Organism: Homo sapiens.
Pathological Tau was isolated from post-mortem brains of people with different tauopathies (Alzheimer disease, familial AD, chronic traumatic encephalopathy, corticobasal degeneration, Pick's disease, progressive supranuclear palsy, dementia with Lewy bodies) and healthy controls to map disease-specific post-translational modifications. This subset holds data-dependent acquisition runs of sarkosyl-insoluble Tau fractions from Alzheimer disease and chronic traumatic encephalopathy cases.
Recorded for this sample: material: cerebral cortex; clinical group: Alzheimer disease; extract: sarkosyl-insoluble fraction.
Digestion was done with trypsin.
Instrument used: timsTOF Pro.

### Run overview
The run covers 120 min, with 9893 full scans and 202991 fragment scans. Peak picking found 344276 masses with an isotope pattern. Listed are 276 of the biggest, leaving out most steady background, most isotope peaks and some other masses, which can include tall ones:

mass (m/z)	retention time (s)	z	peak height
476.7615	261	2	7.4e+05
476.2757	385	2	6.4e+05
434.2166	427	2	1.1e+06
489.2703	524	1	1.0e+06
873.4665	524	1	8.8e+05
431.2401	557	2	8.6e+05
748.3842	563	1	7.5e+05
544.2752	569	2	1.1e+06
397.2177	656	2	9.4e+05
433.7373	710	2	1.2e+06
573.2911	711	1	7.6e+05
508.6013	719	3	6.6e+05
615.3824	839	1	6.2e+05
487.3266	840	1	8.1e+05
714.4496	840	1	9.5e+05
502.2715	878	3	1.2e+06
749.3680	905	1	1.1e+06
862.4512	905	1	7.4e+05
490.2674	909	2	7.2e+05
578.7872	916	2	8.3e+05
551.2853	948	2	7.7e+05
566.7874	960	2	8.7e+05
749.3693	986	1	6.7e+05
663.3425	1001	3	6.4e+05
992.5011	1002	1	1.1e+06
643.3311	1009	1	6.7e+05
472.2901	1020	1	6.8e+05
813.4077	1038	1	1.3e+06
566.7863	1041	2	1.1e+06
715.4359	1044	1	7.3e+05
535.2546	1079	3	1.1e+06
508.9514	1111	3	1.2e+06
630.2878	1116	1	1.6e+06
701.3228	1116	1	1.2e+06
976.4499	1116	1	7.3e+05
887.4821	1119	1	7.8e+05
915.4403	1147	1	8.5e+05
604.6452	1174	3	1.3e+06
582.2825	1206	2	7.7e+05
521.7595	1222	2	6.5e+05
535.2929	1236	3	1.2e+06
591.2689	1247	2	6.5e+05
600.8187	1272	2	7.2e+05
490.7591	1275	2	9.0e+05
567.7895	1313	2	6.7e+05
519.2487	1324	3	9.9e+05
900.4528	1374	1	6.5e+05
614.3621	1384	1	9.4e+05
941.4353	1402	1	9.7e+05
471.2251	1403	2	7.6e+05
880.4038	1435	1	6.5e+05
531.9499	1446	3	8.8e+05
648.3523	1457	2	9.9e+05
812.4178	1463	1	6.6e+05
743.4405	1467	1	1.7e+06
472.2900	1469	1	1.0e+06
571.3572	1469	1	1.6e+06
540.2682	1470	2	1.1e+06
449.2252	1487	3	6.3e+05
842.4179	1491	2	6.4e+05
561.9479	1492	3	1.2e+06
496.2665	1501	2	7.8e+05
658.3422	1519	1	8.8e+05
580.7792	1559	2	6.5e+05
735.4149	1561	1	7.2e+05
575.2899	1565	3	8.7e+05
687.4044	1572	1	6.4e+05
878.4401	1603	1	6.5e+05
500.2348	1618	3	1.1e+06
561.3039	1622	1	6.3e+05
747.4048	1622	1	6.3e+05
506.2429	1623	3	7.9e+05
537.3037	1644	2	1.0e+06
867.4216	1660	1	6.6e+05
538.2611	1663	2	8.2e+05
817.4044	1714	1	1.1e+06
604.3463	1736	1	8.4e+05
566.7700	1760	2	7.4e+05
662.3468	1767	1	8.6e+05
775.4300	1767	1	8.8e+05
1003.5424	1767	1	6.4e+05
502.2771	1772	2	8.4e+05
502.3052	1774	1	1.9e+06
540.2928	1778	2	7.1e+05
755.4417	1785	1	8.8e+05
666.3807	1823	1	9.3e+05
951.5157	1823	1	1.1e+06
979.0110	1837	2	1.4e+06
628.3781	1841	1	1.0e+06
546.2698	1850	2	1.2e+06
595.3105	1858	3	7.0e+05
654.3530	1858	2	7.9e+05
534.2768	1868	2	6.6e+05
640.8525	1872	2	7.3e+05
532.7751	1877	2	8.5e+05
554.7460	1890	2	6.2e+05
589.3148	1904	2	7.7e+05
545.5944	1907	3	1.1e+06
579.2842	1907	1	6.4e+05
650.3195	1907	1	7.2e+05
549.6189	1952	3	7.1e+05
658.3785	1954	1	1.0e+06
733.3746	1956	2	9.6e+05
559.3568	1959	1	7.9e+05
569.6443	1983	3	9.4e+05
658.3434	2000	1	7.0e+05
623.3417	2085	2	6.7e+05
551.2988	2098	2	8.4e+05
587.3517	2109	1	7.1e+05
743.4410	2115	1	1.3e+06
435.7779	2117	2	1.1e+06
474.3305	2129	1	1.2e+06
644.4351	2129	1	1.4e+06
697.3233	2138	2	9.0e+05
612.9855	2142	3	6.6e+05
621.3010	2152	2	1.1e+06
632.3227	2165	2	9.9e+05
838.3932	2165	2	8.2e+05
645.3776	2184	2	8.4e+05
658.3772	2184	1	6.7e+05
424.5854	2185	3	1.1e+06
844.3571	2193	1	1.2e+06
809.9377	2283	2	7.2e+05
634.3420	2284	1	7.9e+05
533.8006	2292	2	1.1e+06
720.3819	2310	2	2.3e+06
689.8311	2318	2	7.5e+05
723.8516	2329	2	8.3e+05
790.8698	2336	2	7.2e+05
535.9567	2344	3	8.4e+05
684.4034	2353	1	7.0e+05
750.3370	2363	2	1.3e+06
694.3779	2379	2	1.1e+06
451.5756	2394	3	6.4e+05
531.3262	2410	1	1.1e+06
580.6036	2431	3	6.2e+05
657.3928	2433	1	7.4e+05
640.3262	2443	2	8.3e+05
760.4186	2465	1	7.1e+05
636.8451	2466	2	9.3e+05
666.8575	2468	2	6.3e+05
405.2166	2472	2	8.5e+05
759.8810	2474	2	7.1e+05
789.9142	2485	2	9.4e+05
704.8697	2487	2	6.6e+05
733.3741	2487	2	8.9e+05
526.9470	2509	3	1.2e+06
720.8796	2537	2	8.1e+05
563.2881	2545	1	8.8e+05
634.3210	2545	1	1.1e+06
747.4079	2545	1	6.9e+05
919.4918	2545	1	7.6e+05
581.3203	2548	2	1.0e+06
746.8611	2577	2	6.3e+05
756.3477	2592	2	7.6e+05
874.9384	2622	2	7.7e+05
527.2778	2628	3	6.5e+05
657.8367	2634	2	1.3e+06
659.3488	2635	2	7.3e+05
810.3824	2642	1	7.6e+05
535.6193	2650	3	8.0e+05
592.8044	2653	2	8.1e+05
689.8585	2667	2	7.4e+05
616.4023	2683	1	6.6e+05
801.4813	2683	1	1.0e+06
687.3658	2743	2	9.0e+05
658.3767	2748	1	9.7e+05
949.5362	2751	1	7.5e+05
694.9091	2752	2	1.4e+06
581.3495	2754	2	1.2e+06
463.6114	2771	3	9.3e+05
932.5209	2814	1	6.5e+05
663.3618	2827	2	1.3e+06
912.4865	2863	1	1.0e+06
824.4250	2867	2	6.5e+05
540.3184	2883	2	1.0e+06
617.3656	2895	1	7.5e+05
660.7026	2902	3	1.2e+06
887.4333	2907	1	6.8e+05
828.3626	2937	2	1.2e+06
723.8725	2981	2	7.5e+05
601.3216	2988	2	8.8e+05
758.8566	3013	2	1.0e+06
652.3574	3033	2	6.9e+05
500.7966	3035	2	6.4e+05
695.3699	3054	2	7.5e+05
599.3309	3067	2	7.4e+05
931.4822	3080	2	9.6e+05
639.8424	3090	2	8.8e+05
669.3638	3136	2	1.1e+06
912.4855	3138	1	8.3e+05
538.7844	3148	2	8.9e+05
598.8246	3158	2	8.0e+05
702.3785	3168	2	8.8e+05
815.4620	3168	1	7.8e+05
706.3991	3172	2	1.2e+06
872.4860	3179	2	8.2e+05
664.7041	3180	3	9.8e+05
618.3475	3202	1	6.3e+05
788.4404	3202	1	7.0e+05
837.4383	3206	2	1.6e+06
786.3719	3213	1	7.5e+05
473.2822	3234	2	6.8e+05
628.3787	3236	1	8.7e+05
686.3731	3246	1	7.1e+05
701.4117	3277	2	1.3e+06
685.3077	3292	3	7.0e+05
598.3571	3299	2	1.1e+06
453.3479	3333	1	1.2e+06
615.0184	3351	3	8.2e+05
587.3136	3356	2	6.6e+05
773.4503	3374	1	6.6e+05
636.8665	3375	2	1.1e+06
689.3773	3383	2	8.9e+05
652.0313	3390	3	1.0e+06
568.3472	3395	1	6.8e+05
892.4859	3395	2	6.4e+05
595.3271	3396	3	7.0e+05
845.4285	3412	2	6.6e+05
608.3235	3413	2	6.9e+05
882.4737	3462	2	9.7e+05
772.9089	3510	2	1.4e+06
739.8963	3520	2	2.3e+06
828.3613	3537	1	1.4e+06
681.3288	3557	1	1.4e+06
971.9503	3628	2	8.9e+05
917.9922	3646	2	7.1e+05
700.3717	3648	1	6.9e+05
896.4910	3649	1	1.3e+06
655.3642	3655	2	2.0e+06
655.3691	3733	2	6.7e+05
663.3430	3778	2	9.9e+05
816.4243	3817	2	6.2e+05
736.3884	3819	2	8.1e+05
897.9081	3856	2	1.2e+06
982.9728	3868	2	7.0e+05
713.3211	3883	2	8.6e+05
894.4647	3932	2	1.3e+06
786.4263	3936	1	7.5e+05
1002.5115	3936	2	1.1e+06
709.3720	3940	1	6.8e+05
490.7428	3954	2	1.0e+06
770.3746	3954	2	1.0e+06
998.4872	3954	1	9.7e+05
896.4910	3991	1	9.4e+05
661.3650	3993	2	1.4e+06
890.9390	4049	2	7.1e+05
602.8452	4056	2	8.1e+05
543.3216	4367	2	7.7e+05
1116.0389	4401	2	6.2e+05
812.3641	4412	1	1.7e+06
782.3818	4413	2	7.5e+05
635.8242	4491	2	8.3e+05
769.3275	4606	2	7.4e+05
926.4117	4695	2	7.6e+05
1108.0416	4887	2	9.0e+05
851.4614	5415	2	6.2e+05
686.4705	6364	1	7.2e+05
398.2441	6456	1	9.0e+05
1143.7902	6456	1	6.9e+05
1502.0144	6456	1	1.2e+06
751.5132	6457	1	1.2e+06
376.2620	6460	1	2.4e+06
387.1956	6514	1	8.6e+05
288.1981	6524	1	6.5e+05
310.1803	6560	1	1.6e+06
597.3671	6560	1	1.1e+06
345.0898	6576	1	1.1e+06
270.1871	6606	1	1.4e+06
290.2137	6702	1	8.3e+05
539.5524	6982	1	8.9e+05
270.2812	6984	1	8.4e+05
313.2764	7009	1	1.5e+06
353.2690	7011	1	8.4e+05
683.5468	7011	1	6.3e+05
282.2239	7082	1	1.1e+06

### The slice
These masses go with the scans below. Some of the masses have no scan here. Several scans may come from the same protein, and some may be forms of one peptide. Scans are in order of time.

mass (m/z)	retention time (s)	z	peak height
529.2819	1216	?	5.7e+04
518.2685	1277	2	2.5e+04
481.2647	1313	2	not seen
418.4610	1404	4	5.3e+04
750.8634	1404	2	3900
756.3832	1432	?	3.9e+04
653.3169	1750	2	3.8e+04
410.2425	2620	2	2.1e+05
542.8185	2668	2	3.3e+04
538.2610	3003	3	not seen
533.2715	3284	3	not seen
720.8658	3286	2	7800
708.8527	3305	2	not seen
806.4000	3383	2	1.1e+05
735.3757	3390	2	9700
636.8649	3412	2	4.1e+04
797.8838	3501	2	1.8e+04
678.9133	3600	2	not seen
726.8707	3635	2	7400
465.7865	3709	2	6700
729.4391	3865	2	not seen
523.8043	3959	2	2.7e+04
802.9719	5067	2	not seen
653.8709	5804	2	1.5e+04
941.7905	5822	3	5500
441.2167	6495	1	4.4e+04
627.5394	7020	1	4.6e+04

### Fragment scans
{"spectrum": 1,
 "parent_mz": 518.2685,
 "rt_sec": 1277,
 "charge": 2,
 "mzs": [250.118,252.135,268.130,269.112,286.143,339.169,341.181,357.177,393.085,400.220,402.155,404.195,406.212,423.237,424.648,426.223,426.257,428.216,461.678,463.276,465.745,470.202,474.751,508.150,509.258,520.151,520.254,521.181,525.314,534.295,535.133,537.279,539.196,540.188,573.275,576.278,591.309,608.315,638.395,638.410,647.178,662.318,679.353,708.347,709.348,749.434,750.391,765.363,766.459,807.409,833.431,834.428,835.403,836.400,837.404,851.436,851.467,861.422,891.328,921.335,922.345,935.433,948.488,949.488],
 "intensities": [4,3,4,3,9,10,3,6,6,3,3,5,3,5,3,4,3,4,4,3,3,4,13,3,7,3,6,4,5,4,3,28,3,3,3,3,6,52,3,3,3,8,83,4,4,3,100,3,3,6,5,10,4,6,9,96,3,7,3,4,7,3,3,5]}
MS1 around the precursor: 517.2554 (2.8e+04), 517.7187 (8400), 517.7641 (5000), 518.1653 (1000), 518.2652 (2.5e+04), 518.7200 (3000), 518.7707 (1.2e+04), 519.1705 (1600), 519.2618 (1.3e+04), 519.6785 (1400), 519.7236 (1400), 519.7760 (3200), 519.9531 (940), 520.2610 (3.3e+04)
Fragment ions: y3 +FTR at 423.24, y4 +N at 537.28, y5 +A at 608.32, y6 +A at 679.35, y7 +A at 750.39, y8 +T at 851.44, y8++ at 426.22, y9 +P at 948.49, y9++ at 474.75, b3 +SPT at 286.14, b4 +A at 357.18, b5 +A at 428.22, b9 at 861.42, y3-NH3 at 406.21, y4-NH3 at 520.25, y6-NH3 at 662.32, y8-H2O at 833.43, y9-H2O++ at 465.75, b3-H2O at 268.13, b4-H2O at 339.17, a5 at 400.22, precursor-H2O++ at 509.26, int. PTAA at 341.18, int. AANF at 404.20
Hits:
1. SPTAAANFTR, confident
From: Proteasome subunit beta type-2 (PSMB2, P49721)

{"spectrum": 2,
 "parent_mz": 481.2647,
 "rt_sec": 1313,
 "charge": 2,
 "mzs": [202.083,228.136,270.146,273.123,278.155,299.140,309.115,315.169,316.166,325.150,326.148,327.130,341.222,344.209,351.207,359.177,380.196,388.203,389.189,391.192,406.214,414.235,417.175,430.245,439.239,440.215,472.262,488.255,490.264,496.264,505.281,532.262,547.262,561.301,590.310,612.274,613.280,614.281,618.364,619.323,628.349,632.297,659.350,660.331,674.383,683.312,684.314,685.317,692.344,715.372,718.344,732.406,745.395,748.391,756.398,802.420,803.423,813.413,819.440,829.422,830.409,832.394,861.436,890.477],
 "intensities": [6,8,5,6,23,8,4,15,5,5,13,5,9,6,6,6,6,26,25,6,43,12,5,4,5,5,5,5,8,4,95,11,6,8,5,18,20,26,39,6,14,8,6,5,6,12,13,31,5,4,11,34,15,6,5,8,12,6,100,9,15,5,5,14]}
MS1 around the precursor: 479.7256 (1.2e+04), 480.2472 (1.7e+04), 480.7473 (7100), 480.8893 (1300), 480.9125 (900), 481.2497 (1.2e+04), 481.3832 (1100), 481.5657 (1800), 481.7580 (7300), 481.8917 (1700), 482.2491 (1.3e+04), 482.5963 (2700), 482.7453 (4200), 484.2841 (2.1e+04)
Fragment ions: y2 +MK at 278.16, y3 +Q at 406.21, y4 +V at 505.28, y5 +I at 618.36, y6 +N at 732.41, y7 +S at 819.44, y8 +A at 890.48, y3-H2O at 388.20, y3-NH3 at 389.19, y4-NH3 at 488.26, y7-NH3 at 802.42, b4-H2O at 326.15, b4-NH3 at 327.13, b5-NH3 at 440.22, int. SN at 202.08, int. NI at 228.14, int. SNI at 315.17, int. VQM at 359.18, int. SNIV at 414.24, int. IVQM at 472.26
Hits:
1. AASNIVQMK, confident
From: Proteasome subunit beta type-2 (PSMB2, P49721)

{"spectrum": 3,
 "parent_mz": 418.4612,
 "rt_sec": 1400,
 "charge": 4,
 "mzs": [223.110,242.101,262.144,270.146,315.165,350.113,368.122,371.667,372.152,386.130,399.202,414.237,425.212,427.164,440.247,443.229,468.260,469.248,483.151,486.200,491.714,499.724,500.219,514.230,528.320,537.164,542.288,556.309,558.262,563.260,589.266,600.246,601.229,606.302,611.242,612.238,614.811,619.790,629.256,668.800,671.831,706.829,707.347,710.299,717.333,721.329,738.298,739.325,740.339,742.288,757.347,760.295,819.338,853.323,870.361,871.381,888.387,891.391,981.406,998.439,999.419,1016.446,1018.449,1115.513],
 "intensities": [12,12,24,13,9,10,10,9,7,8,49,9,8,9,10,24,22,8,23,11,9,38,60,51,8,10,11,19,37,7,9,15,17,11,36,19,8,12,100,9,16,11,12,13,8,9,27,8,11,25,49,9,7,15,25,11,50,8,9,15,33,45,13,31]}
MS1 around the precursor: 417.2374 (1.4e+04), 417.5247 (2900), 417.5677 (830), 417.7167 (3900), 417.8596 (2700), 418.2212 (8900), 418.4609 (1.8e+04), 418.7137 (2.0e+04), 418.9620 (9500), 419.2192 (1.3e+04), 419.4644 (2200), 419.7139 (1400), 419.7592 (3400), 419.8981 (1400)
Fragment ions: y2 +DK at 262.14, y3 +H at 399.20, y4 +D at 514.23, y5 +D at 629.26, y6 +K at 757.35, y7 +M at 888.39, y8 +Q at 1016.45, y9 +V at 1115.51, y9++ at 558.26, y10++ +I at 614.81, y11++ +N at 671.83, b5 at 443.23, b6 +I at 556.31, y5-H2O at 611.24, y5-NH3 at 612.24, y6-H2O at 739.33, y7-H2O at 870.36, y8-H2O at 998.44, y8-NH3 at 999.42, y8-H2O++ at 499.72, y8-NH3++ at 500.22, y12-NH3++ at 706.83, b5-H2O at 425.21, a6 at 528.32, int. SNI at 315.17, int. DDH at 368.12, int. SNIV at 414.24, int. DDHD at 483.15
Hits:
1. VAASNIVQMKDDHDK, confident
From: Proteasome subunit beta type-2 (PSMB2, P49721)

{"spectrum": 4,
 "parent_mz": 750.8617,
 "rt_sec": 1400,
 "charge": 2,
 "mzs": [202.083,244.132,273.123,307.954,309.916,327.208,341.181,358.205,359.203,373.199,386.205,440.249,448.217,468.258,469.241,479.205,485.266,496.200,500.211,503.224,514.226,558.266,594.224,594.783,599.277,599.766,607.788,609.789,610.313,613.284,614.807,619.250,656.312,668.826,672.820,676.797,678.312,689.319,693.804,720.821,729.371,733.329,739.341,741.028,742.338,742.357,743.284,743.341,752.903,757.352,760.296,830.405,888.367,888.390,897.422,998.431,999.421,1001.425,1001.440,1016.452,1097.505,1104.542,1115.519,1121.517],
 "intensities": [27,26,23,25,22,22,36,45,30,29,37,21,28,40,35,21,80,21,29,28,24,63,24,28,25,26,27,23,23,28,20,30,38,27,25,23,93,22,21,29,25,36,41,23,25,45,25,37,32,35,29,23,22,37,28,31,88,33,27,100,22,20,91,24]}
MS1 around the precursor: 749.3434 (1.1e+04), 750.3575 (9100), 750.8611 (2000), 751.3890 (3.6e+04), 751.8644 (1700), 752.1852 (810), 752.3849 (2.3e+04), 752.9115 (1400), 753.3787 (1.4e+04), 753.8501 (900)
Relative to scan 3, the neutral mass is about 170.11 Da lighter. The two peak together, so the shorter may have broken off the longer in the ion source. The peaks in common include that scan's y4, y6, y7, y8, y9, y9++ and y10++. Moved by the same mass: scan 3's b5 to 273.12 (b3 here), b6 to 386.21 (b4 here).
Fragment ions: y4 at 514.23, y6 +KD at 757.35, y7 +M at 888.39, y8 +Q at 1016.45, y9 +V at 1115.52, y9++ at 558.27, y10++ +I at 614.81, b3 +ASN at 273.12, b4 +I at 386.21, y2-H2O at 244.13, y6-H2O at 739.34, y8-H2O at 998.43, y8-NH3 at 999.42, y8-NH3++ at 500.21, y9-H2O at 1097.51, precursor-NH3++ at 742.36
Hits:
1. ASNIVQMKDDHDK, confident
From: Proteasome subunit beta type-2 (PSMB2, P49721)

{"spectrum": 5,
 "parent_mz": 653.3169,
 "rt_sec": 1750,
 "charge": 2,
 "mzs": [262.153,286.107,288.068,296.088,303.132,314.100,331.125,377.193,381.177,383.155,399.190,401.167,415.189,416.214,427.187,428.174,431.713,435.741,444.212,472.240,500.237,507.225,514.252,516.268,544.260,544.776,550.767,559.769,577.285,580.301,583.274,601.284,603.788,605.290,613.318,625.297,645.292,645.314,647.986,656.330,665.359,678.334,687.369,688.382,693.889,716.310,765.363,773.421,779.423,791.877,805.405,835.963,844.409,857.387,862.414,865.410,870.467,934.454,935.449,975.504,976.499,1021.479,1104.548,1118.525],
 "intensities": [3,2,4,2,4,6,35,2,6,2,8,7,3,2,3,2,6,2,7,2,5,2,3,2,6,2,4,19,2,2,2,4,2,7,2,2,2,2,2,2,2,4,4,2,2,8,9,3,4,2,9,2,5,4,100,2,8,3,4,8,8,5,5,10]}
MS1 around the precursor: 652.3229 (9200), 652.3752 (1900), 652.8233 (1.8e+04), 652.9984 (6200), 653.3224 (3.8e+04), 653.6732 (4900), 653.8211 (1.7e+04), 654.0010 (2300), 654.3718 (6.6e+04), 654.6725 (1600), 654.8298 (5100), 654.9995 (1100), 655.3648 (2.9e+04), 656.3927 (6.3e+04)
Fragment ions: y5 at 577.29, y6 +T at 678.33, y7 +S at 765.36, y8 +P at 862.41, y8++ at 431.71, y9 +I at 975.50, y10 +E at 1104.55, b3 +SNE at 331.13, b4 +I at 444.21, y8-H2O at 844.41, y10-NH3++ at 544.26, y11-NH3++ at 601.28, b3-NH3 at 314.10, b4-NH3 at 427.19, a3 at 303.13, a4 at 416.21, int. PSTD at 401.17
Hits:
1. SNEIPSTDVTDK, confident
From: BDNF/NT-3 growth factors receptor (NTRK2, Q16620)
Probably co-isolated: SVPSETVVEDSR, 2+, precursor 652.82. Ions: y2 at 262.15, b5 at 500.24, y5 at 605.29, y7 at 805.41, y8 at 934.45, y9 at 1021.48

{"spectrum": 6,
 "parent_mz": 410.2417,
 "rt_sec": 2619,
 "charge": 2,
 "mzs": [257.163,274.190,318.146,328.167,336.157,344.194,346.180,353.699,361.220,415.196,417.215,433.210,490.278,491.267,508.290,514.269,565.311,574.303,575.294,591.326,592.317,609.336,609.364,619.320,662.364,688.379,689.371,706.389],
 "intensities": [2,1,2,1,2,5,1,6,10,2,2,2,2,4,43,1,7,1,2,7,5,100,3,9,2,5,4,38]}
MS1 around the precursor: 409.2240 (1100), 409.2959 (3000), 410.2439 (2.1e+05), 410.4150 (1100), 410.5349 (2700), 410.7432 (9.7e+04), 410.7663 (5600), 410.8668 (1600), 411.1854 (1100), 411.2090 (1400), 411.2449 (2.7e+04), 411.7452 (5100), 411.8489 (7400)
Fragment ions: y2 +VR at 274.19, y3 +S at 361.22, y4 +F at 508.29, y5 +T at 609.34, y6 +P at 706.39, y6++ at 353.70, y2-NH3 at 257.16, y3-NH3 at 344.19, y4-H2O at 490.28, y4-NH3 at 491.27, y5-H2O at 591.33, y5-NH3 at 592.32, y6-H2O at 688.38, y6-NH3 at 689.37, int. TFS-H2O at 318.15, int. PTF-H2O at 328.17, int. TFS at 336.16, int. PTF at 346.18, int. PTFS at 433.21
Hits:
1. LPTFSVR, confident
From: Proteasome subunit beta type-2 (PSMB2, P49721)

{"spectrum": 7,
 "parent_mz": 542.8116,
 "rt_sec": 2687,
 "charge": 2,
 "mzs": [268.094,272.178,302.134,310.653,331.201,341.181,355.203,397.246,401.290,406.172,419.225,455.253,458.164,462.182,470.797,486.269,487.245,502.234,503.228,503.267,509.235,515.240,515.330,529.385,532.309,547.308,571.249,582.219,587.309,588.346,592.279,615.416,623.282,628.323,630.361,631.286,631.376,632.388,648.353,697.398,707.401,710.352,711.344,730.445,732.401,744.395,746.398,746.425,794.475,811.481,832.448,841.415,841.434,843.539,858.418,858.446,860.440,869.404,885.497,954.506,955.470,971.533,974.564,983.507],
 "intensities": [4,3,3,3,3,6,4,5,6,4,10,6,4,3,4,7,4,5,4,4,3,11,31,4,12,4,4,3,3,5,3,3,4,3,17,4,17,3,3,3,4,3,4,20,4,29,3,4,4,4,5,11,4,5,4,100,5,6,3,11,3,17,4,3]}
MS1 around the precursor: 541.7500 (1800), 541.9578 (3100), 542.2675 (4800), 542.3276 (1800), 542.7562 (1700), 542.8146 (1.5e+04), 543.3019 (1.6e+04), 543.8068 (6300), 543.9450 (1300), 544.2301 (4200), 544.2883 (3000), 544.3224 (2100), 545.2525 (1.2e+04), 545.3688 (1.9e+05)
Fragment ions: y3 +LLR at 401.29, y4 +N at 515.33, y5 +D at 630.36, y6 +N at 744.40, y7 +N at 858.45, y8 +L at 971.53, y8++ at 486.27, y7-NH3 at 841.42, y8-NH3 at 954.51, int. NNDN at 458.16
Hits:
1. LLNNDNLLR, confident
From: F-actin-capping protein subunit alpha-2 (CAPZA2, P47755) (or a close relative)

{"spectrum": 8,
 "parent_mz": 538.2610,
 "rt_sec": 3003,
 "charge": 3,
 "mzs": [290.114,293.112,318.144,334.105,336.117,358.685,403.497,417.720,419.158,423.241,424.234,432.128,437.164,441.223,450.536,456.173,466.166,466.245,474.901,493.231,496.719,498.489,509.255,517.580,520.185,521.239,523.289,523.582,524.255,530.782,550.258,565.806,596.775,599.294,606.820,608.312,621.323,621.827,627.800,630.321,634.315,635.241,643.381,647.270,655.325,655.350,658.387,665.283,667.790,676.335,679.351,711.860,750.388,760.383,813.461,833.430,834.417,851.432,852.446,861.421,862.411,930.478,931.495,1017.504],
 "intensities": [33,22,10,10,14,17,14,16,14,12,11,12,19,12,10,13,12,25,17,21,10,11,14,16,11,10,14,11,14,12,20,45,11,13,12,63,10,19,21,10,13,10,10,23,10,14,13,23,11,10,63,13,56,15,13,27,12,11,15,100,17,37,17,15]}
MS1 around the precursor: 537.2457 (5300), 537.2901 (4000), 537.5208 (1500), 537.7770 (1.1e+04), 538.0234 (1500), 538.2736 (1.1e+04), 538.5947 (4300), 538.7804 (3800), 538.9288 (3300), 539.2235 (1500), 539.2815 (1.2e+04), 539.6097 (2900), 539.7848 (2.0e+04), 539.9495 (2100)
Compared with scan 1, this peptide measures about 577.24 Da heavier. Recurring here: that scan's y3, y5, y6, y7 and y8.
Fragment ions: y3 +FTR at 423.24, y5 +AN at 608.31, y6 +A at 679.35, y7 +A at 750.39, y8 +T at 851.43, b3 +N(+0.98)GY at 336.12, b6 +ELS at 665.28, y8-H2O at 833.43, y8-NH3 at 834.42, y9-H2O at 930.48, y10-H2O at 1017.50, y10-H2O++ at 509.26, y11-H2O++ at 565.81, y12-H2O++ at 630.32, y13-H2O++ at 711.86, b6-H2O at 647.27, int. YELS at 493.23
Hits:
1. N(+0.98)GYELSPTAAANFTR, probable
From: Proteasome subunit beta type-2 (PSMB2, P49721)

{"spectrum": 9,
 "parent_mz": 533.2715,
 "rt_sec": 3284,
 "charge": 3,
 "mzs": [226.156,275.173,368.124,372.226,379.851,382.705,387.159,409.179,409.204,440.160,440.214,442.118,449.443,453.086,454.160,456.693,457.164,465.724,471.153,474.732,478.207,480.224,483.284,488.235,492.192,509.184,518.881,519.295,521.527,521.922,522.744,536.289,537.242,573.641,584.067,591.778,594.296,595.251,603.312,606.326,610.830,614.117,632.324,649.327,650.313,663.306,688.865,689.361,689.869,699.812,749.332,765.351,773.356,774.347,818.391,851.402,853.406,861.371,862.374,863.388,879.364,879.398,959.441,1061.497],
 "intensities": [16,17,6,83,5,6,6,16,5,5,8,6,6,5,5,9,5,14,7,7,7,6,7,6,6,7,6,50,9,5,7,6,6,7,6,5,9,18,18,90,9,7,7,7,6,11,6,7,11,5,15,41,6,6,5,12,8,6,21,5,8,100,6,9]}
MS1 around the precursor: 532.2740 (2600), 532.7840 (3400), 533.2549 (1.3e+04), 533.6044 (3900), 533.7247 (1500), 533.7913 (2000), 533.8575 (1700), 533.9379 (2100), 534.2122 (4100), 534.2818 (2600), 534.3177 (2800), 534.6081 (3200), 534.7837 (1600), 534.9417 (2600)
Fragment ions: y2 +KQ at 275.17, y3 +P at 372.23, y4 +F at 519.30, y5 +S at 606.33, b5 at 537.24, b7 +LD at 765.35, b8 +N at 879.40, b6-H2O at 632.32, b8-NH3 at 862.37, b9-NH3++ at 488.24, b10-H2O at 1061.50, a8 at 851.40, int. PK at 226.16
Hits:
1. NGIHDLDNISFPKQ, confident
From: Proteasome subunit beta type-2 (PSMB2, P49721)

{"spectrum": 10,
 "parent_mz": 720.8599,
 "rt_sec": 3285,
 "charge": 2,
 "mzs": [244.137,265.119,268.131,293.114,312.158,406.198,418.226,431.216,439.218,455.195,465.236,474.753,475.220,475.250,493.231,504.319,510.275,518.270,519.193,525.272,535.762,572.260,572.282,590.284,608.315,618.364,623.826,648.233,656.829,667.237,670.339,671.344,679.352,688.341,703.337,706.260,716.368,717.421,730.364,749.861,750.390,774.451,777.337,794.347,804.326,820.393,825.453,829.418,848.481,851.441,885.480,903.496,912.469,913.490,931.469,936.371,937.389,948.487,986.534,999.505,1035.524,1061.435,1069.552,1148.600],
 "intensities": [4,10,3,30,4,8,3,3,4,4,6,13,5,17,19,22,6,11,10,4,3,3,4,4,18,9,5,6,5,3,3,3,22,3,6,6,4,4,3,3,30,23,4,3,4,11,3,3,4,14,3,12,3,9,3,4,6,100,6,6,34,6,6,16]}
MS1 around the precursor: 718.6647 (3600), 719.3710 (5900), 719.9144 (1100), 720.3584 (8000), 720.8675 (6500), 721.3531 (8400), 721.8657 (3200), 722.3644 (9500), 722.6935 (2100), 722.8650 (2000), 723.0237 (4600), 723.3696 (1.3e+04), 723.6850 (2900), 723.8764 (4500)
Against scan 1, this peptide measures about 405.18 Da heavier. The peaks in common include that scan's y5, y6, y7, y8, y9 and y9++.
Fragment ions: y5 at 608.32, y6 +A at 679.35, y7 +A at 750.39, y8 +T at 851.44, y9 +P at 948.49, y9++ at 474.75, y10 +S at 1035.52, y10++ at 518.27, y11 +L at 1148.60, b2 +YE at 293.11, b3 +L at 406.20, b4 +S at 493.23, b5 +P at 590.28, y9-NH3 at 931.47, b4-H2O at 475.22, a2 at 265.12, a4 at 465.24
Hits:
1. YELSPTAAANFTR, confident
From: Proteasome subunit beta type-2 (PSMB2, P49721)

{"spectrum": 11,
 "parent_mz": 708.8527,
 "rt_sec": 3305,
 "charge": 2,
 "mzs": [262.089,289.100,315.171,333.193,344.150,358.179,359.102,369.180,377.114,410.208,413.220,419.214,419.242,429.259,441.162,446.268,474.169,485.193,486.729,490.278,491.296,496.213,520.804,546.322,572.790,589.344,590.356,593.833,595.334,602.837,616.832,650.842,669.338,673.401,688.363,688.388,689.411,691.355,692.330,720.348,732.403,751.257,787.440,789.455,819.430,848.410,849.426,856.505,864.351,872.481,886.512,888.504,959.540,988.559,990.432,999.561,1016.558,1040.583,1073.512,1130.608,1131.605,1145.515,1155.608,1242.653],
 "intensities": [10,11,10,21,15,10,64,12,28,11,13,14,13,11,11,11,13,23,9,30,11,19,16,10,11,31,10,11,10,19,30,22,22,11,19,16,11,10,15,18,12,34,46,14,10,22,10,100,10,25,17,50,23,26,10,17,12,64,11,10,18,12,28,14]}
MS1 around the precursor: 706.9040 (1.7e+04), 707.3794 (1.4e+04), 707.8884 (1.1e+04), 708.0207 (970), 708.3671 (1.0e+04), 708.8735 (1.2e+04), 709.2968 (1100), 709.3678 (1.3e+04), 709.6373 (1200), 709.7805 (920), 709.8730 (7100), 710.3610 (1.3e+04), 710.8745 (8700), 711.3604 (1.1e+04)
Fragment ions: y3 +FPR at 419.24, y4 +A at 490.28, y5 +V at 589.34, y8 +PGI at 856.51, y10 +PS at 1040.58, y10++ at 520.80, y11 +D at 1155.61, y12 +S at 1242.65, b2 +C(+71.04)S at 262.09, b3 +D at 377.11, b4 +P at 474.17, b11 at 1145.52, b3-H2O at 359.10
Hits:
1. C(+71.04)SDPSPGIVAFPR, confident
From: BDNF/NT-3 growth factors receptor (NTRK2, Q16620)

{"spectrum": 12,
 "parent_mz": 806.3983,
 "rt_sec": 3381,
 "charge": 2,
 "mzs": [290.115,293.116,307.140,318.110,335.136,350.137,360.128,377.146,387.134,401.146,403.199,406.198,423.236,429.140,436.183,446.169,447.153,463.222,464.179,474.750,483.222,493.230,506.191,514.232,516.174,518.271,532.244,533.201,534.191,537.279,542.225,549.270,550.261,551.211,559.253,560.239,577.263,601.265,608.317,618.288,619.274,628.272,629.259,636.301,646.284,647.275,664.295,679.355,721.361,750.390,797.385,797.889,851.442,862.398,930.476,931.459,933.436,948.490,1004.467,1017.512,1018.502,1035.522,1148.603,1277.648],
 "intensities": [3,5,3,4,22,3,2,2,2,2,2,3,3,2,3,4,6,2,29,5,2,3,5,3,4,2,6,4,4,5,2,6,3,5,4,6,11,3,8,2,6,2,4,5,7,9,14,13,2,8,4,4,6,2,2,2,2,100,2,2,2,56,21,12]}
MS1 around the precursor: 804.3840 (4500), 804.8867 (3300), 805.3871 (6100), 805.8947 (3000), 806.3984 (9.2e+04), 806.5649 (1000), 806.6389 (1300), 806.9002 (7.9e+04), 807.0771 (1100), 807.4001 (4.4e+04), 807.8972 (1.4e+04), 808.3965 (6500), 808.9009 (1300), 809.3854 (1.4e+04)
Compared with scan 8, the neutral mass is about 0.98 Da lighter. Shared peaks include scan 8's y3, y5, y6, y7 and y8. Moved by the same mass: scan 8's b3 to 335.14, b6 to 664.30.
Fragment ions: y3 +FTR at 423.24, y4 +N at 537.28, y5 +A at 608.32, y6 +A at 679.36, y7 +A at 750.39, y8 +T at 851.44, y9 +P at 948.49, y9++ at 474.75, y10 +S at 1035.52, y10++ at 518.27, y11 +L at 1148.60, y12 +E at 1277.65, b3 +NGY at 335.14, b4 +E at 464.18, b5 +L at 577.26, b6 +S at 664.30, b8 +PT at 862.40, b9 +A at 933.44, b10 +A at 1004.47, y9-H2O at 930.48, y9-NH3 at 931.46, y10-H2O at 1017.51, y10-NH3 at 1018.50, b3-NH3 at 318.11, b4-H2O at 446.17, b4-NH3 at 447.15, b5-H2O at 559.25, b5-NH3 at 560.24, b6-H2O at 646.28, b6-NH3 at 647.28, a3 at 307.14, a4 at 436.18, a5 at 549.27, a6 at 636.30, precursor-H2O++ at 797.39, precursor-NH3++ at 797.89, int. YE at 293.12, int. GYE at 350.14, int. YEL at 406.20, int. GYEL at 463.22, int. YELS at 493.23
Hits:
1. NGYELSPTAAANFTR, confident
From: Proteasome subunit beta type-2 (PSMB2, P49721)

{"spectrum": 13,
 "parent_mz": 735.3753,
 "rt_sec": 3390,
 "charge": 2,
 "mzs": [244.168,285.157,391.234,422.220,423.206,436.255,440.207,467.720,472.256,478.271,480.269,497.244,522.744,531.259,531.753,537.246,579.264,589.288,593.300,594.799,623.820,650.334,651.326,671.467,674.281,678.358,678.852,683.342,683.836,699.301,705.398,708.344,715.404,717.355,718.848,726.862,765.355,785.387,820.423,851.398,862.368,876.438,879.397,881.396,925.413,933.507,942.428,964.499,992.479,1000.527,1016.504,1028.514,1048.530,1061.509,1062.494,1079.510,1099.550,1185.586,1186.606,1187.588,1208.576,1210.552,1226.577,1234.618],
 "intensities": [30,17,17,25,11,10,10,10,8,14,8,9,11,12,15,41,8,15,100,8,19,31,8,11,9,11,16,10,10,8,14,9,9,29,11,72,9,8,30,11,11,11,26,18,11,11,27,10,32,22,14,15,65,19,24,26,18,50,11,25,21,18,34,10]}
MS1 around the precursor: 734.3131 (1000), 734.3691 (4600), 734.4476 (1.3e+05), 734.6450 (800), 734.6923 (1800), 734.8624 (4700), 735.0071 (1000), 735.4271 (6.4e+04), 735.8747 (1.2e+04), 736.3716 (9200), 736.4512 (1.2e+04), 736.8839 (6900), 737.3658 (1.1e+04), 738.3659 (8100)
Relative to scan 9, the neutral mass is about 128.06 Da lighter. Recurring here: that scan's b5, b7 and b8. Moved by the same mass: that scan's y3 to 244.17 (y2 here), y4 to 391.23 (y3 here), y5 to 478.27 (y4 here).
Fragment ions: y2 +PK at 244.17, y3 +F at 391.23, y4 +S at 478.27, y6 +NI at 705.40, y7 +D at 820.42, y8 +L at 933.51, y9 +D at 1048.53, y10 +H at 1185.59, y10++ at 593.30, y12++ +GI at 678.36, b3 +NGI at 285.16, b4 +H at 422.22, b5 +D at 537.25, b6 +L at 650.33, b7 +D at 765.36, b8 +N at 879.40, b8++ at 440.21, b9 +I at 992.48, b10 +S at 1079.51, b11 +F at 1226.58, b8-NH3 at 862.37, b10-H2O at 1061.51, b10-NH3 at 1062.49, b10-H2O++ at 531.26, b10-NH3++ at 531.75, b11-H2O at 1208.58, a8 at 851.40, precursor-NH3++ at 726.86
Hits:
1. NGIHDLDNISFPK, confident
From: Proteasome subunit beta type-2 (PSMB2, P49721)

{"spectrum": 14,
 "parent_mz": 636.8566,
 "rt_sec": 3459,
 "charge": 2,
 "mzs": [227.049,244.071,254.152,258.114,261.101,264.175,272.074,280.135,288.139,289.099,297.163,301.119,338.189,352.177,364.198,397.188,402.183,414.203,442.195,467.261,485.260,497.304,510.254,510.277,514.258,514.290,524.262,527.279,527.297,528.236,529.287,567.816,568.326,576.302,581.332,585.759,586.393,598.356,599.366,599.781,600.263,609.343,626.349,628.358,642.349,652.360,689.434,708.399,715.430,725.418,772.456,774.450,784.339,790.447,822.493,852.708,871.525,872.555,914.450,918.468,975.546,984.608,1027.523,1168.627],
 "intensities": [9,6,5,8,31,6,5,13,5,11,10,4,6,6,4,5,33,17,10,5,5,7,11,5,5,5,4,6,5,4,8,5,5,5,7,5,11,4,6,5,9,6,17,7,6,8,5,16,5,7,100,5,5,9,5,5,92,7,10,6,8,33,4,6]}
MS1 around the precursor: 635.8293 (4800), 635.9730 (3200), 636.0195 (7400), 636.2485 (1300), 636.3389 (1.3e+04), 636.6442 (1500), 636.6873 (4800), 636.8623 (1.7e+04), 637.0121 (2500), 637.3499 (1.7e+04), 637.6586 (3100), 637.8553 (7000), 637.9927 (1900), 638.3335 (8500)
Fragment ions: y5 at 586.39, y6 +E at 715.43, y7 +G at 772.46, y8 +V at 871.53, y9 +L at 984.61, b2 +NC(+71.04) at 289.10, b3 +L at 402.18, b8 at 914.45, b9 +L at 1027.52, a2 at 261.10, int. C(+71.04)L at 288.14
Hits:
1. NC(+71.04)LVGENLLVK, confident
From: BDNF/NT-3 growth factors receptor (NTRK2, Q16620)

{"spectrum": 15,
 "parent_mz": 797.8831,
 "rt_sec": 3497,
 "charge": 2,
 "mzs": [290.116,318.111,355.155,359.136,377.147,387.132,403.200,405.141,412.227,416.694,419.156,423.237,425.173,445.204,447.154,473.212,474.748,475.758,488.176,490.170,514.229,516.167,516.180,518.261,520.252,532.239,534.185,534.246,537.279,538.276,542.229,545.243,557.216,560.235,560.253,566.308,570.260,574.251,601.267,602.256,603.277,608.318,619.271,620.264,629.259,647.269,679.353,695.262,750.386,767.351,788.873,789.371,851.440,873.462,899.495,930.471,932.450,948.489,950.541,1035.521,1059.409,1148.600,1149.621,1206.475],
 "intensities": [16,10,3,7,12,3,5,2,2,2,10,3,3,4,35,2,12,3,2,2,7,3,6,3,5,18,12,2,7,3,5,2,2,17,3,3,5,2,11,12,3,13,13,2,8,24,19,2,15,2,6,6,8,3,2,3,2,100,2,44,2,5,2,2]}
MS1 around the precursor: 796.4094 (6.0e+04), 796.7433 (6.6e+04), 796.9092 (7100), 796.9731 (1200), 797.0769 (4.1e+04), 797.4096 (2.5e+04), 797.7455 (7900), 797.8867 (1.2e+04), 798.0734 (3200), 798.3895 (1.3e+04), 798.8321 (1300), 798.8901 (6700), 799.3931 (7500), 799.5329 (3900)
Compared with scan 12, the neutral mass is about 17.03 Da lighter. The peaks in common include that scan's y6, y7, y8, y9, y9++, y10, y10++ and y11. Shifted by that mass: that scan's b3 to 318.11, b4 to 447.15, b5 to 560.24, b6 to 647.27.
Fragment ions: y3 +FTR at 423.24, y4 +N at 537.28, y5 +A at 608.32, y6 +A at 679.35, y7 +A at 750.39, y8 +T at 851.44, y9 +P at 948.49, y9++ at 474.75, y10 +S at 1035.52, y10++ at 518.26, y11 +L at 1148.60, b3 +N(-17.03)GY at 318.11, b4 +E at 447.15, b5 +L at 560.24, b6 +S at 647.27, y4-NH3 at 520.25, y9-H2O at 930.47, b5-H2O at 542.23, b6-H2O at 629.26, a3 at 290.12, a4 at 419.16, a5 at 532.24, a6 at 619.27, precursor-H2O++ at 788.87, precursor-NH3++ at 789.37
Hits:
1. N(-17.03)GYELSPTAAANFTR, likely
From: Proteasome subunit beta type-2 (PSMB2, P49721), if the peptide is right

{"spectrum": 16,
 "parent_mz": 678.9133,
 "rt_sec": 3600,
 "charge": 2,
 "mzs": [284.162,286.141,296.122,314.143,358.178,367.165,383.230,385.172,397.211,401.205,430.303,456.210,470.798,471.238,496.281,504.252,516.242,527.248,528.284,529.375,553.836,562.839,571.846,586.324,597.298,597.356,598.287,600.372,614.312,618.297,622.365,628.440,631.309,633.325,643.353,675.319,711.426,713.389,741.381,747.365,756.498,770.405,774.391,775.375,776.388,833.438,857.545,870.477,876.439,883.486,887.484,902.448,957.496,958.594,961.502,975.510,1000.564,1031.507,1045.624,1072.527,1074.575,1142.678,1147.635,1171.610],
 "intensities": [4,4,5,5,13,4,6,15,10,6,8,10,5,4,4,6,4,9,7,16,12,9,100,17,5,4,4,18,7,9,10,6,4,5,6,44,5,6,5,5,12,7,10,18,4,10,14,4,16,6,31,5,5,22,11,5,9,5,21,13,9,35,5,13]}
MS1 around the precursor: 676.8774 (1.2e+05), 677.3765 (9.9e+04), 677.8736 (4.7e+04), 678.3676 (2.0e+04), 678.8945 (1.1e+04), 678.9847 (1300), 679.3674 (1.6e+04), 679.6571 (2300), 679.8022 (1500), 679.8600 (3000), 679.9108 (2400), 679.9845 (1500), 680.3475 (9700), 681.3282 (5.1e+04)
Fragment ions: y4 at 430.30, y5 +V at 529.38, y6 +V at 628.44, y7 +Q at 756.50, y8 +T at 857.55, y9 +T at 958.59, y10 +S at 1045.62, y11 +P at 1142.68, y11++ at 571.85, y12++ +T at 622.37, y9-H2O++ at 470.80, y11-H2O++ at 562.84, int. TPS at 286.14, int. PSTTQV at 614.31
Hits:
1. ITPSTTQVVGILK, confident
From: F-actin-capping protein subunit alpha-2 (CAPZA2, P47755)

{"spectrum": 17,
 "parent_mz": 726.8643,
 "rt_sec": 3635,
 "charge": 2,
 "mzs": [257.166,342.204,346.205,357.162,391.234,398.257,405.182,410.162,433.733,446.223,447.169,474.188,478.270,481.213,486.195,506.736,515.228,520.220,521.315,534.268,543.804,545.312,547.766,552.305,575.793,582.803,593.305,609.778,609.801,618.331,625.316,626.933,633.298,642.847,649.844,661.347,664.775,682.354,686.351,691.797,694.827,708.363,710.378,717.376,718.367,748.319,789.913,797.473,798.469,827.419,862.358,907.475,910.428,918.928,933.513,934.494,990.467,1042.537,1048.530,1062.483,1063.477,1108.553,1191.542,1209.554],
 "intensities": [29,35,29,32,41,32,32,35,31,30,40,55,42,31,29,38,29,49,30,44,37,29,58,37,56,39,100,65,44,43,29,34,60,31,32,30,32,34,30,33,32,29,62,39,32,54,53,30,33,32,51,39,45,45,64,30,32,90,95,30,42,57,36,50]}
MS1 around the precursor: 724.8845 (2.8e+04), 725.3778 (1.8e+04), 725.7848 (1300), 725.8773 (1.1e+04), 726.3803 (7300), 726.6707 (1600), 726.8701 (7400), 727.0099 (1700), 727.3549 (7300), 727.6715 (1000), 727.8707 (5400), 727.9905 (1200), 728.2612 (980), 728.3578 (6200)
Compared with scan 13, this peptide measures about 17.02 Da lighter. Recurring here: scan 13's y3, y4, y8, y9 and y10++. Moved by the same mass: that scan's b5 to 520.22, b6 to 633.30, b7 to 748.32, b8 to 862.36, b10 to 1062.48.
Fragment ions: y3 +FPK at 391.23, y4 +S at 478.27, y8 at 933.51, y9 +D at 1048.53, y10++ +H at 593.31, y11++ +I at 649.84, b4 at 405.18, b5 +D at 520.22, b6 +L at 633.30, b7 +D at 748.32, b8 +N at 862.36, b10 +IS at 1062.48, b11 +F at 1209.55, b11-H2O at 1191.54
Hits:
1. N(-17.03)GIHDLDNISFPK, likely
From: Proteasome subunit beta type-2 (PSMB2, P49721), if the peptide is right

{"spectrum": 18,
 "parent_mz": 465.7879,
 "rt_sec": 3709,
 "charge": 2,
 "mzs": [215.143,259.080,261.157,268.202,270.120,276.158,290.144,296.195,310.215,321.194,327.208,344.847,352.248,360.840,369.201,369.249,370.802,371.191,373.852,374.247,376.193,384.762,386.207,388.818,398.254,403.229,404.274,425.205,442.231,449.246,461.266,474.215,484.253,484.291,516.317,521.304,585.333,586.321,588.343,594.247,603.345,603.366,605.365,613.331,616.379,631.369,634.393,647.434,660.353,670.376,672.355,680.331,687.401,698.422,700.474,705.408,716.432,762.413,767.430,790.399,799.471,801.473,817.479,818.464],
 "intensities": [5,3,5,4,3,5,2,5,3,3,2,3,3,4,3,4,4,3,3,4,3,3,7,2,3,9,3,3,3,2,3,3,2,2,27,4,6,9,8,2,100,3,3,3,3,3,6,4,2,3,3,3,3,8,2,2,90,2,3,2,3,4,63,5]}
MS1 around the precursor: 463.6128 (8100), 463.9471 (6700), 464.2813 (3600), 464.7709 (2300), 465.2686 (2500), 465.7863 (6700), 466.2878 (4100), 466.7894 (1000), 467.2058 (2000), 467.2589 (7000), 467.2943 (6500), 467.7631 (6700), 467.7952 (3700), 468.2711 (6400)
Fragment ions: y2 +DR at 290.14, y3 +L at 403.23, y4 +I at 516.32, y5 +S at 603.35, y6 +L at 716.43, y7 +T at 817.48, b2 +LT at 215.14, y3-NH3 at 386.21, y5-H2O at 585.33, y5-NH3 at 586.32, y6-H2O at 698.42, y7-H2O at 799.47, b3-H2O at 310.22
Hits:
1. LTLSILDR, confident
From: Proteasome subunit beta type-2 (PSMB2, P49721)

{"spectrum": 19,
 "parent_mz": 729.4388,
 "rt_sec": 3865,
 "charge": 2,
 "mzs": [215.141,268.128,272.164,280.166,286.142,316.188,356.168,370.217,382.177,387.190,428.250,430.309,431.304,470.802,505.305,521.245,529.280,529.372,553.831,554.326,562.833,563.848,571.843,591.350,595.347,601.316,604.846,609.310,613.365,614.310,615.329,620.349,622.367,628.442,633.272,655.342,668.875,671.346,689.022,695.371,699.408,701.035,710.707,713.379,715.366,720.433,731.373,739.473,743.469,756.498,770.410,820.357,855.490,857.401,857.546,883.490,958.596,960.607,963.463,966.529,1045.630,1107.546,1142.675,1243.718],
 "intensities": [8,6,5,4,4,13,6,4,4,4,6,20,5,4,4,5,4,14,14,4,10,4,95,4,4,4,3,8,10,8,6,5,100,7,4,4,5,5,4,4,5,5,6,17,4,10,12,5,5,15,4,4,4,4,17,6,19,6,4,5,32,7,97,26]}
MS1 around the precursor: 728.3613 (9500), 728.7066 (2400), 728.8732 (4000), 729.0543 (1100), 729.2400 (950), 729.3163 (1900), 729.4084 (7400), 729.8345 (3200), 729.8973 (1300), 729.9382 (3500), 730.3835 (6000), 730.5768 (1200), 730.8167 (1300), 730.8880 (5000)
Against scan 16, this peptide measures about 101.05 Da heavier. The peaks in common include scan 16's y6, y7, y8, y9, y10, y11, y11++ and y12++.
Fragment ions: y4 at 430.31, y5 +V at 529.37, y6 +V at 628.44, y7 +Q at 756.50, y8 +T at 857.55, y9 +T at 958.60, y10 +S at 1045.63, y11 +P at 1142.68, y11++ at 571.84, y12 +T at 1243.72, y12++ at 622.37, b2 +TI at 215.14, b3 +T at 316.19, b6 +PST at 601.32, y7-NH3 at 739.47, y9-H2O++ at 470.80, y11-H2O++ at 562.83, y12-H2O++ at 613.37, precursor-H2O++ at 720.43, int. TPS-H2O at 268.13, int. TPS at 286.14, int. TPST at 387.19, int. TQVV at 428.25
Hits:
1. TITPSTTQVVGILK, confident
From: F-actin-capping protein subunit alpha-2 (CAPZA2, P47755)

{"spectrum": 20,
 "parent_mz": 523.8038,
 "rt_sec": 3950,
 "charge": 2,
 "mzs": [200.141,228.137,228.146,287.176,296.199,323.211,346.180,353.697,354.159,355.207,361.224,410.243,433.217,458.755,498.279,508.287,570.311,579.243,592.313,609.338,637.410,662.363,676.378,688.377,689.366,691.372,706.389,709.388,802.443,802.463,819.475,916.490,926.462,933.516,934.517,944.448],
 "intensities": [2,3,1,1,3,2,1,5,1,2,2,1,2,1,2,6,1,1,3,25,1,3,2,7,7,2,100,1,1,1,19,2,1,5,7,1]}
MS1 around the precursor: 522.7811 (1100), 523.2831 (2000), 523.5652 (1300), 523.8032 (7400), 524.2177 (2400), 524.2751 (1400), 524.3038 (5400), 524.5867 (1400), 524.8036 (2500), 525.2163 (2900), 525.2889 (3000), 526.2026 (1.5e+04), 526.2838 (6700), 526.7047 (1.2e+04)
Against scan 6, this peptide measures about 227.12 Da heavier. Recurring here: that scan's y3, y4, y5, y6 and y6++.
Fragment ions: y3 +SVR at 361.22, y4 +F at 508.29, y5 +T at 609.34, y6 +P at 706.39, y6++ at 353.70, y7 +L at 819.48, y7++ at 410.24, y8 +N at 933.52, b2 +LN at 228.14, y5-NH3 at 592.31, y6-H2O at 688.38, y6-NH3 at 689.37, y7-NH3 at 802.44, y8-NH3 at 916.49, y8-NH3++ at 458.76, b3-H2O at 323.21, a2 at 200.14
Hits:
1. LNLPTFSVR, confident
From: Proteasome subunit beta type-2 (PSMB2, P49721)

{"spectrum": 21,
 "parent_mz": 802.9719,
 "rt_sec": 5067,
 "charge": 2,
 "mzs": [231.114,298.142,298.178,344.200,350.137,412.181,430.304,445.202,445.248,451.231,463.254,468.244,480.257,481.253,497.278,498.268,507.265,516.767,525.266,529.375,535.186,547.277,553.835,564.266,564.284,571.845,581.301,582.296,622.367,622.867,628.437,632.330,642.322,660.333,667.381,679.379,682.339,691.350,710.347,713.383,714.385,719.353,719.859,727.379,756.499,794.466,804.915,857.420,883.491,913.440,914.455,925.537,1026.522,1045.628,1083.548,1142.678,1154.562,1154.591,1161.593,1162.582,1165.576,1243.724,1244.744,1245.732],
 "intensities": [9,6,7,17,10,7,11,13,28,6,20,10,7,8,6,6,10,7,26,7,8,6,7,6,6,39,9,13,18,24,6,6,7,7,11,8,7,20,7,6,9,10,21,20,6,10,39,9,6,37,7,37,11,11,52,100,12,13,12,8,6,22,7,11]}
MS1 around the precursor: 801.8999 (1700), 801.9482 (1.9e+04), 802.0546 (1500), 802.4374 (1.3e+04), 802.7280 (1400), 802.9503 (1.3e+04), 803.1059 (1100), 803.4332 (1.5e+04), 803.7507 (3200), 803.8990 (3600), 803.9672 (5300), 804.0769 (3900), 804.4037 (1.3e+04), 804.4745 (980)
Relative to scan 19, this peptide measures about 147.07 Da heavier. Shared peaks include scan 19's y5, y6, y7, y10, y11, y11++, y12 and y12++. Moved by the same mass: that scan's b3 to 463.25 (b4 here).
Fragment ions: y4 at 430.30, y5 +V at 529.38, y6 +V at 628.44, y7 +Q at 756.50, y10 +STT at 1045.63, y11 +P at 1142.68, y11++ at 571.85, y12 +T at 1243.72, y12++ at 622.37, b4 at 463.25, b2-H2O at 231.11, b3-H2O at 344.20, b4-H2O at 445.25, precursor-NH3++ at 794.47, y12++ M+1 at 622.87
Hits:
1. FTITPSTTQVVGILK, confident
From: F-actin-capping protein subunit alpha-2 (CAPZA2, P47755)

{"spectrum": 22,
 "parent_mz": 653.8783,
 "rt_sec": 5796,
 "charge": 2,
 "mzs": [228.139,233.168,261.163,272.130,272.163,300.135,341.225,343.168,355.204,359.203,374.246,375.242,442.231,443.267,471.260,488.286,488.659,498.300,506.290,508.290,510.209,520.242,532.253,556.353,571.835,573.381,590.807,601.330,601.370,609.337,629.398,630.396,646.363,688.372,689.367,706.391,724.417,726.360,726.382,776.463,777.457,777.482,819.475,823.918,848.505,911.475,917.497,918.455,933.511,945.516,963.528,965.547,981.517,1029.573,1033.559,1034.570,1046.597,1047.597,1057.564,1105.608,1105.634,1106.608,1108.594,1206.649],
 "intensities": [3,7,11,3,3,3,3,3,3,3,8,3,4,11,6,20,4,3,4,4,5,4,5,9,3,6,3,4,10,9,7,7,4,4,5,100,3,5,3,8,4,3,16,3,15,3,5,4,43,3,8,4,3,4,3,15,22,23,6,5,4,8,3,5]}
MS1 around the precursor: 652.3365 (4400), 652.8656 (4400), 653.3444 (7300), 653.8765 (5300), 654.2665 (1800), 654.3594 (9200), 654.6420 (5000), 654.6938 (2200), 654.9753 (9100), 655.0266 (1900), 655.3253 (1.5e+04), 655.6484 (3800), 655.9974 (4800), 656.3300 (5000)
Against scan 20, this peptide measures about 260.15 Da heavier. Recurring here: scan 20's y4, y5, y6, y7 and y8. Moved by the same mass: that scan's b2 to 488.29 (b4 here).
Fragment ions: y4 at 508.29, y5 +T at 609.34, y6 +P at 706.39, y7 +L at 819.48, y8 +N at 933.51, y9 +L at 1046.60, b2 +FI at 261.16, b3 +L at 374.25, b4 +N at 488.29, b5 +L at 601.37, b9 at 1033.56, y6-H2O at 688.37, y6-NH3 at 689.37, y9-NH3 at 1029.57, y10-NH3++ at 571.84, b4-NH3 at 471.26, a2 at 233.17, a5 at 573.38, y9 M+1 at 1047.60
Hits:
1. FILNLPTFSVR, confident
From: Proteasome subunit beta type-2 (PSMB2, P49721)

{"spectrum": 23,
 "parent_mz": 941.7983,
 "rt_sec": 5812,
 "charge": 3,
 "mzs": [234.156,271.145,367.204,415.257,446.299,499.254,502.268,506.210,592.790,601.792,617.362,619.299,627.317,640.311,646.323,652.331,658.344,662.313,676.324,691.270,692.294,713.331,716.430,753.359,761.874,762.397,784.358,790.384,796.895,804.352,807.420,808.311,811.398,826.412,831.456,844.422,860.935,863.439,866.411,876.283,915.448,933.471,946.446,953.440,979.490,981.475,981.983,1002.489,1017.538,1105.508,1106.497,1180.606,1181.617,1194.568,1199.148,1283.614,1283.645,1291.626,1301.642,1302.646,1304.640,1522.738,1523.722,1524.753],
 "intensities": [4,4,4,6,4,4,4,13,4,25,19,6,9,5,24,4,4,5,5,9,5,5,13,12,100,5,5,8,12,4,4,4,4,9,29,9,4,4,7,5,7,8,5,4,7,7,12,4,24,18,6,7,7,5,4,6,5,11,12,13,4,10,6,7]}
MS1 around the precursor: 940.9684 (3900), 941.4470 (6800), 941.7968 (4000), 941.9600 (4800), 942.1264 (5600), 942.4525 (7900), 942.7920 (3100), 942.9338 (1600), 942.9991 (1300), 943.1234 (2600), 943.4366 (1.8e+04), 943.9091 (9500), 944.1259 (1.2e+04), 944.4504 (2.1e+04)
Fragment ions: y4 at 446.30, y6 +GN at 617.36, y7 +V at 716.43, y8 +D at 831.46, y9 +W at 1017.54, y10 +Y at 1180.61, y13 +PNM at 1522.74, y13++ at 761.87, y14++ +V at 811.40, y18++ at 981.48, b4 at 415.26, b6 +SC(+71.04) at 676.32, b9 +SVA at 933.47, b11 +GD at 1105.51, b13 +PV at 1301.64, y13-NH3++ at 753.36, b8-H2O at 844.42, b9-H2O at 915.45, b13-H2O at 1283.65, int. PNMY at 506.21, y18++ M+1 at 981.98, y10 M+1 at 1181.62, b13 M+1 at 1302.65
Hits:
1. SITLSC(+71.04)SVAGDPVPNMYWDVGNLVSK, confident
From: BDNF/NT-3 growth factors receptor (NTRK2, Q16620)

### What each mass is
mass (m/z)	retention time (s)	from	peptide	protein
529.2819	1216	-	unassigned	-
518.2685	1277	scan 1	SPTAAANFTR	PSMB2
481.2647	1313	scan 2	AASNIVQMK	PSMB2
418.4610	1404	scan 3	VAASNIVQMKDDHDK	PSMB2
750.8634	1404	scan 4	ASNIVQMKDDHDK	PSMB2
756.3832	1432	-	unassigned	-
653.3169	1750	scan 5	SNEIPSTDVTDK	NTRK2
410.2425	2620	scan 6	LPTFSVR	PSMB2
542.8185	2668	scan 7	LLNNDNLLR	CAPZA2 (or a close relative)
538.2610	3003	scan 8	N(+0.98)GYELSPTAAANFTR	PSMB2
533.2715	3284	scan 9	NGIHDLDNISFPKQ	PSMB2
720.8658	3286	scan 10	YELSPTAAANFTR	PSMB2
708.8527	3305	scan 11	C(+71.04)SDPSPGIVAFPR	NTRK2
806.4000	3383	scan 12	NGYELSPTAAANFTR	PSMB2
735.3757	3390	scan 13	NGIHDLDNISFPK	PSMB2
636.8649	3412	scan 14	NC(+71.04)LVGENLLVK	NTRK2
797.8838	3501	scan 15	N(-17.03)GYELSPTAAANFTR (uncertain)	PSMB2, if the peptide is right
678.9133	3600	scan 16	ITPSTTQVVGILK	CAPZA2
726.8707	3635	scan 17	N(-17.03)GIHDLDNISFPK (uncertain)	PSMB2, if the peptide is right
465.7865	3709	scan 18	LTLSILDR	PSMB2
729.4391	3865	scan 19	TITPSTTQVVGILK	CAPZA2
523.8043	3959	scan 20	LNLPTFSVR	PSMB2
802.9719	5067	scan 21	FTITPSTTQVVGILK	CAPZA2
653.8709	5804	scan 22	FILNLPTFSVR	PSMB2
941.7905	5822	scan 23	SITLSC(+71.04)SVAGDPVPNMYWDVGNLVSK	NTRK2
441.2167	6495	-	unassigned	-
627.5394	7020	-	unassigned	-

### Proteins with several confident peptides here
- Scans 1, 2, 3, 4, 6, 8, 9, 10, 12, 13, 18, 20 and 22: 12 peptides of Proteasome subunit beta type-2 (PSMB2, P49721). These scans cover residues 20-34, 71-85, 138-145, 171-181 and 186-199 of its 201 residues. Scans 15 and 17 may belong here too.
- Scans 5, 11, 14 and 23: 4 peptides of BDNF/NT-3 growth factors receptor (NTRK2, Q16620). These scans cover residues 45-57, 213-238, 414-425 and 681-691 of its 822 residues.
- Scans 7, 16, 19 and 21: 4 peptides of F-actin-capping protein subunit alpha-2 (CAPZA2, P47755). These scans cover residues 39-47 and 179-193 of its 286 residues. 1 of the peptides could also come from a close relative.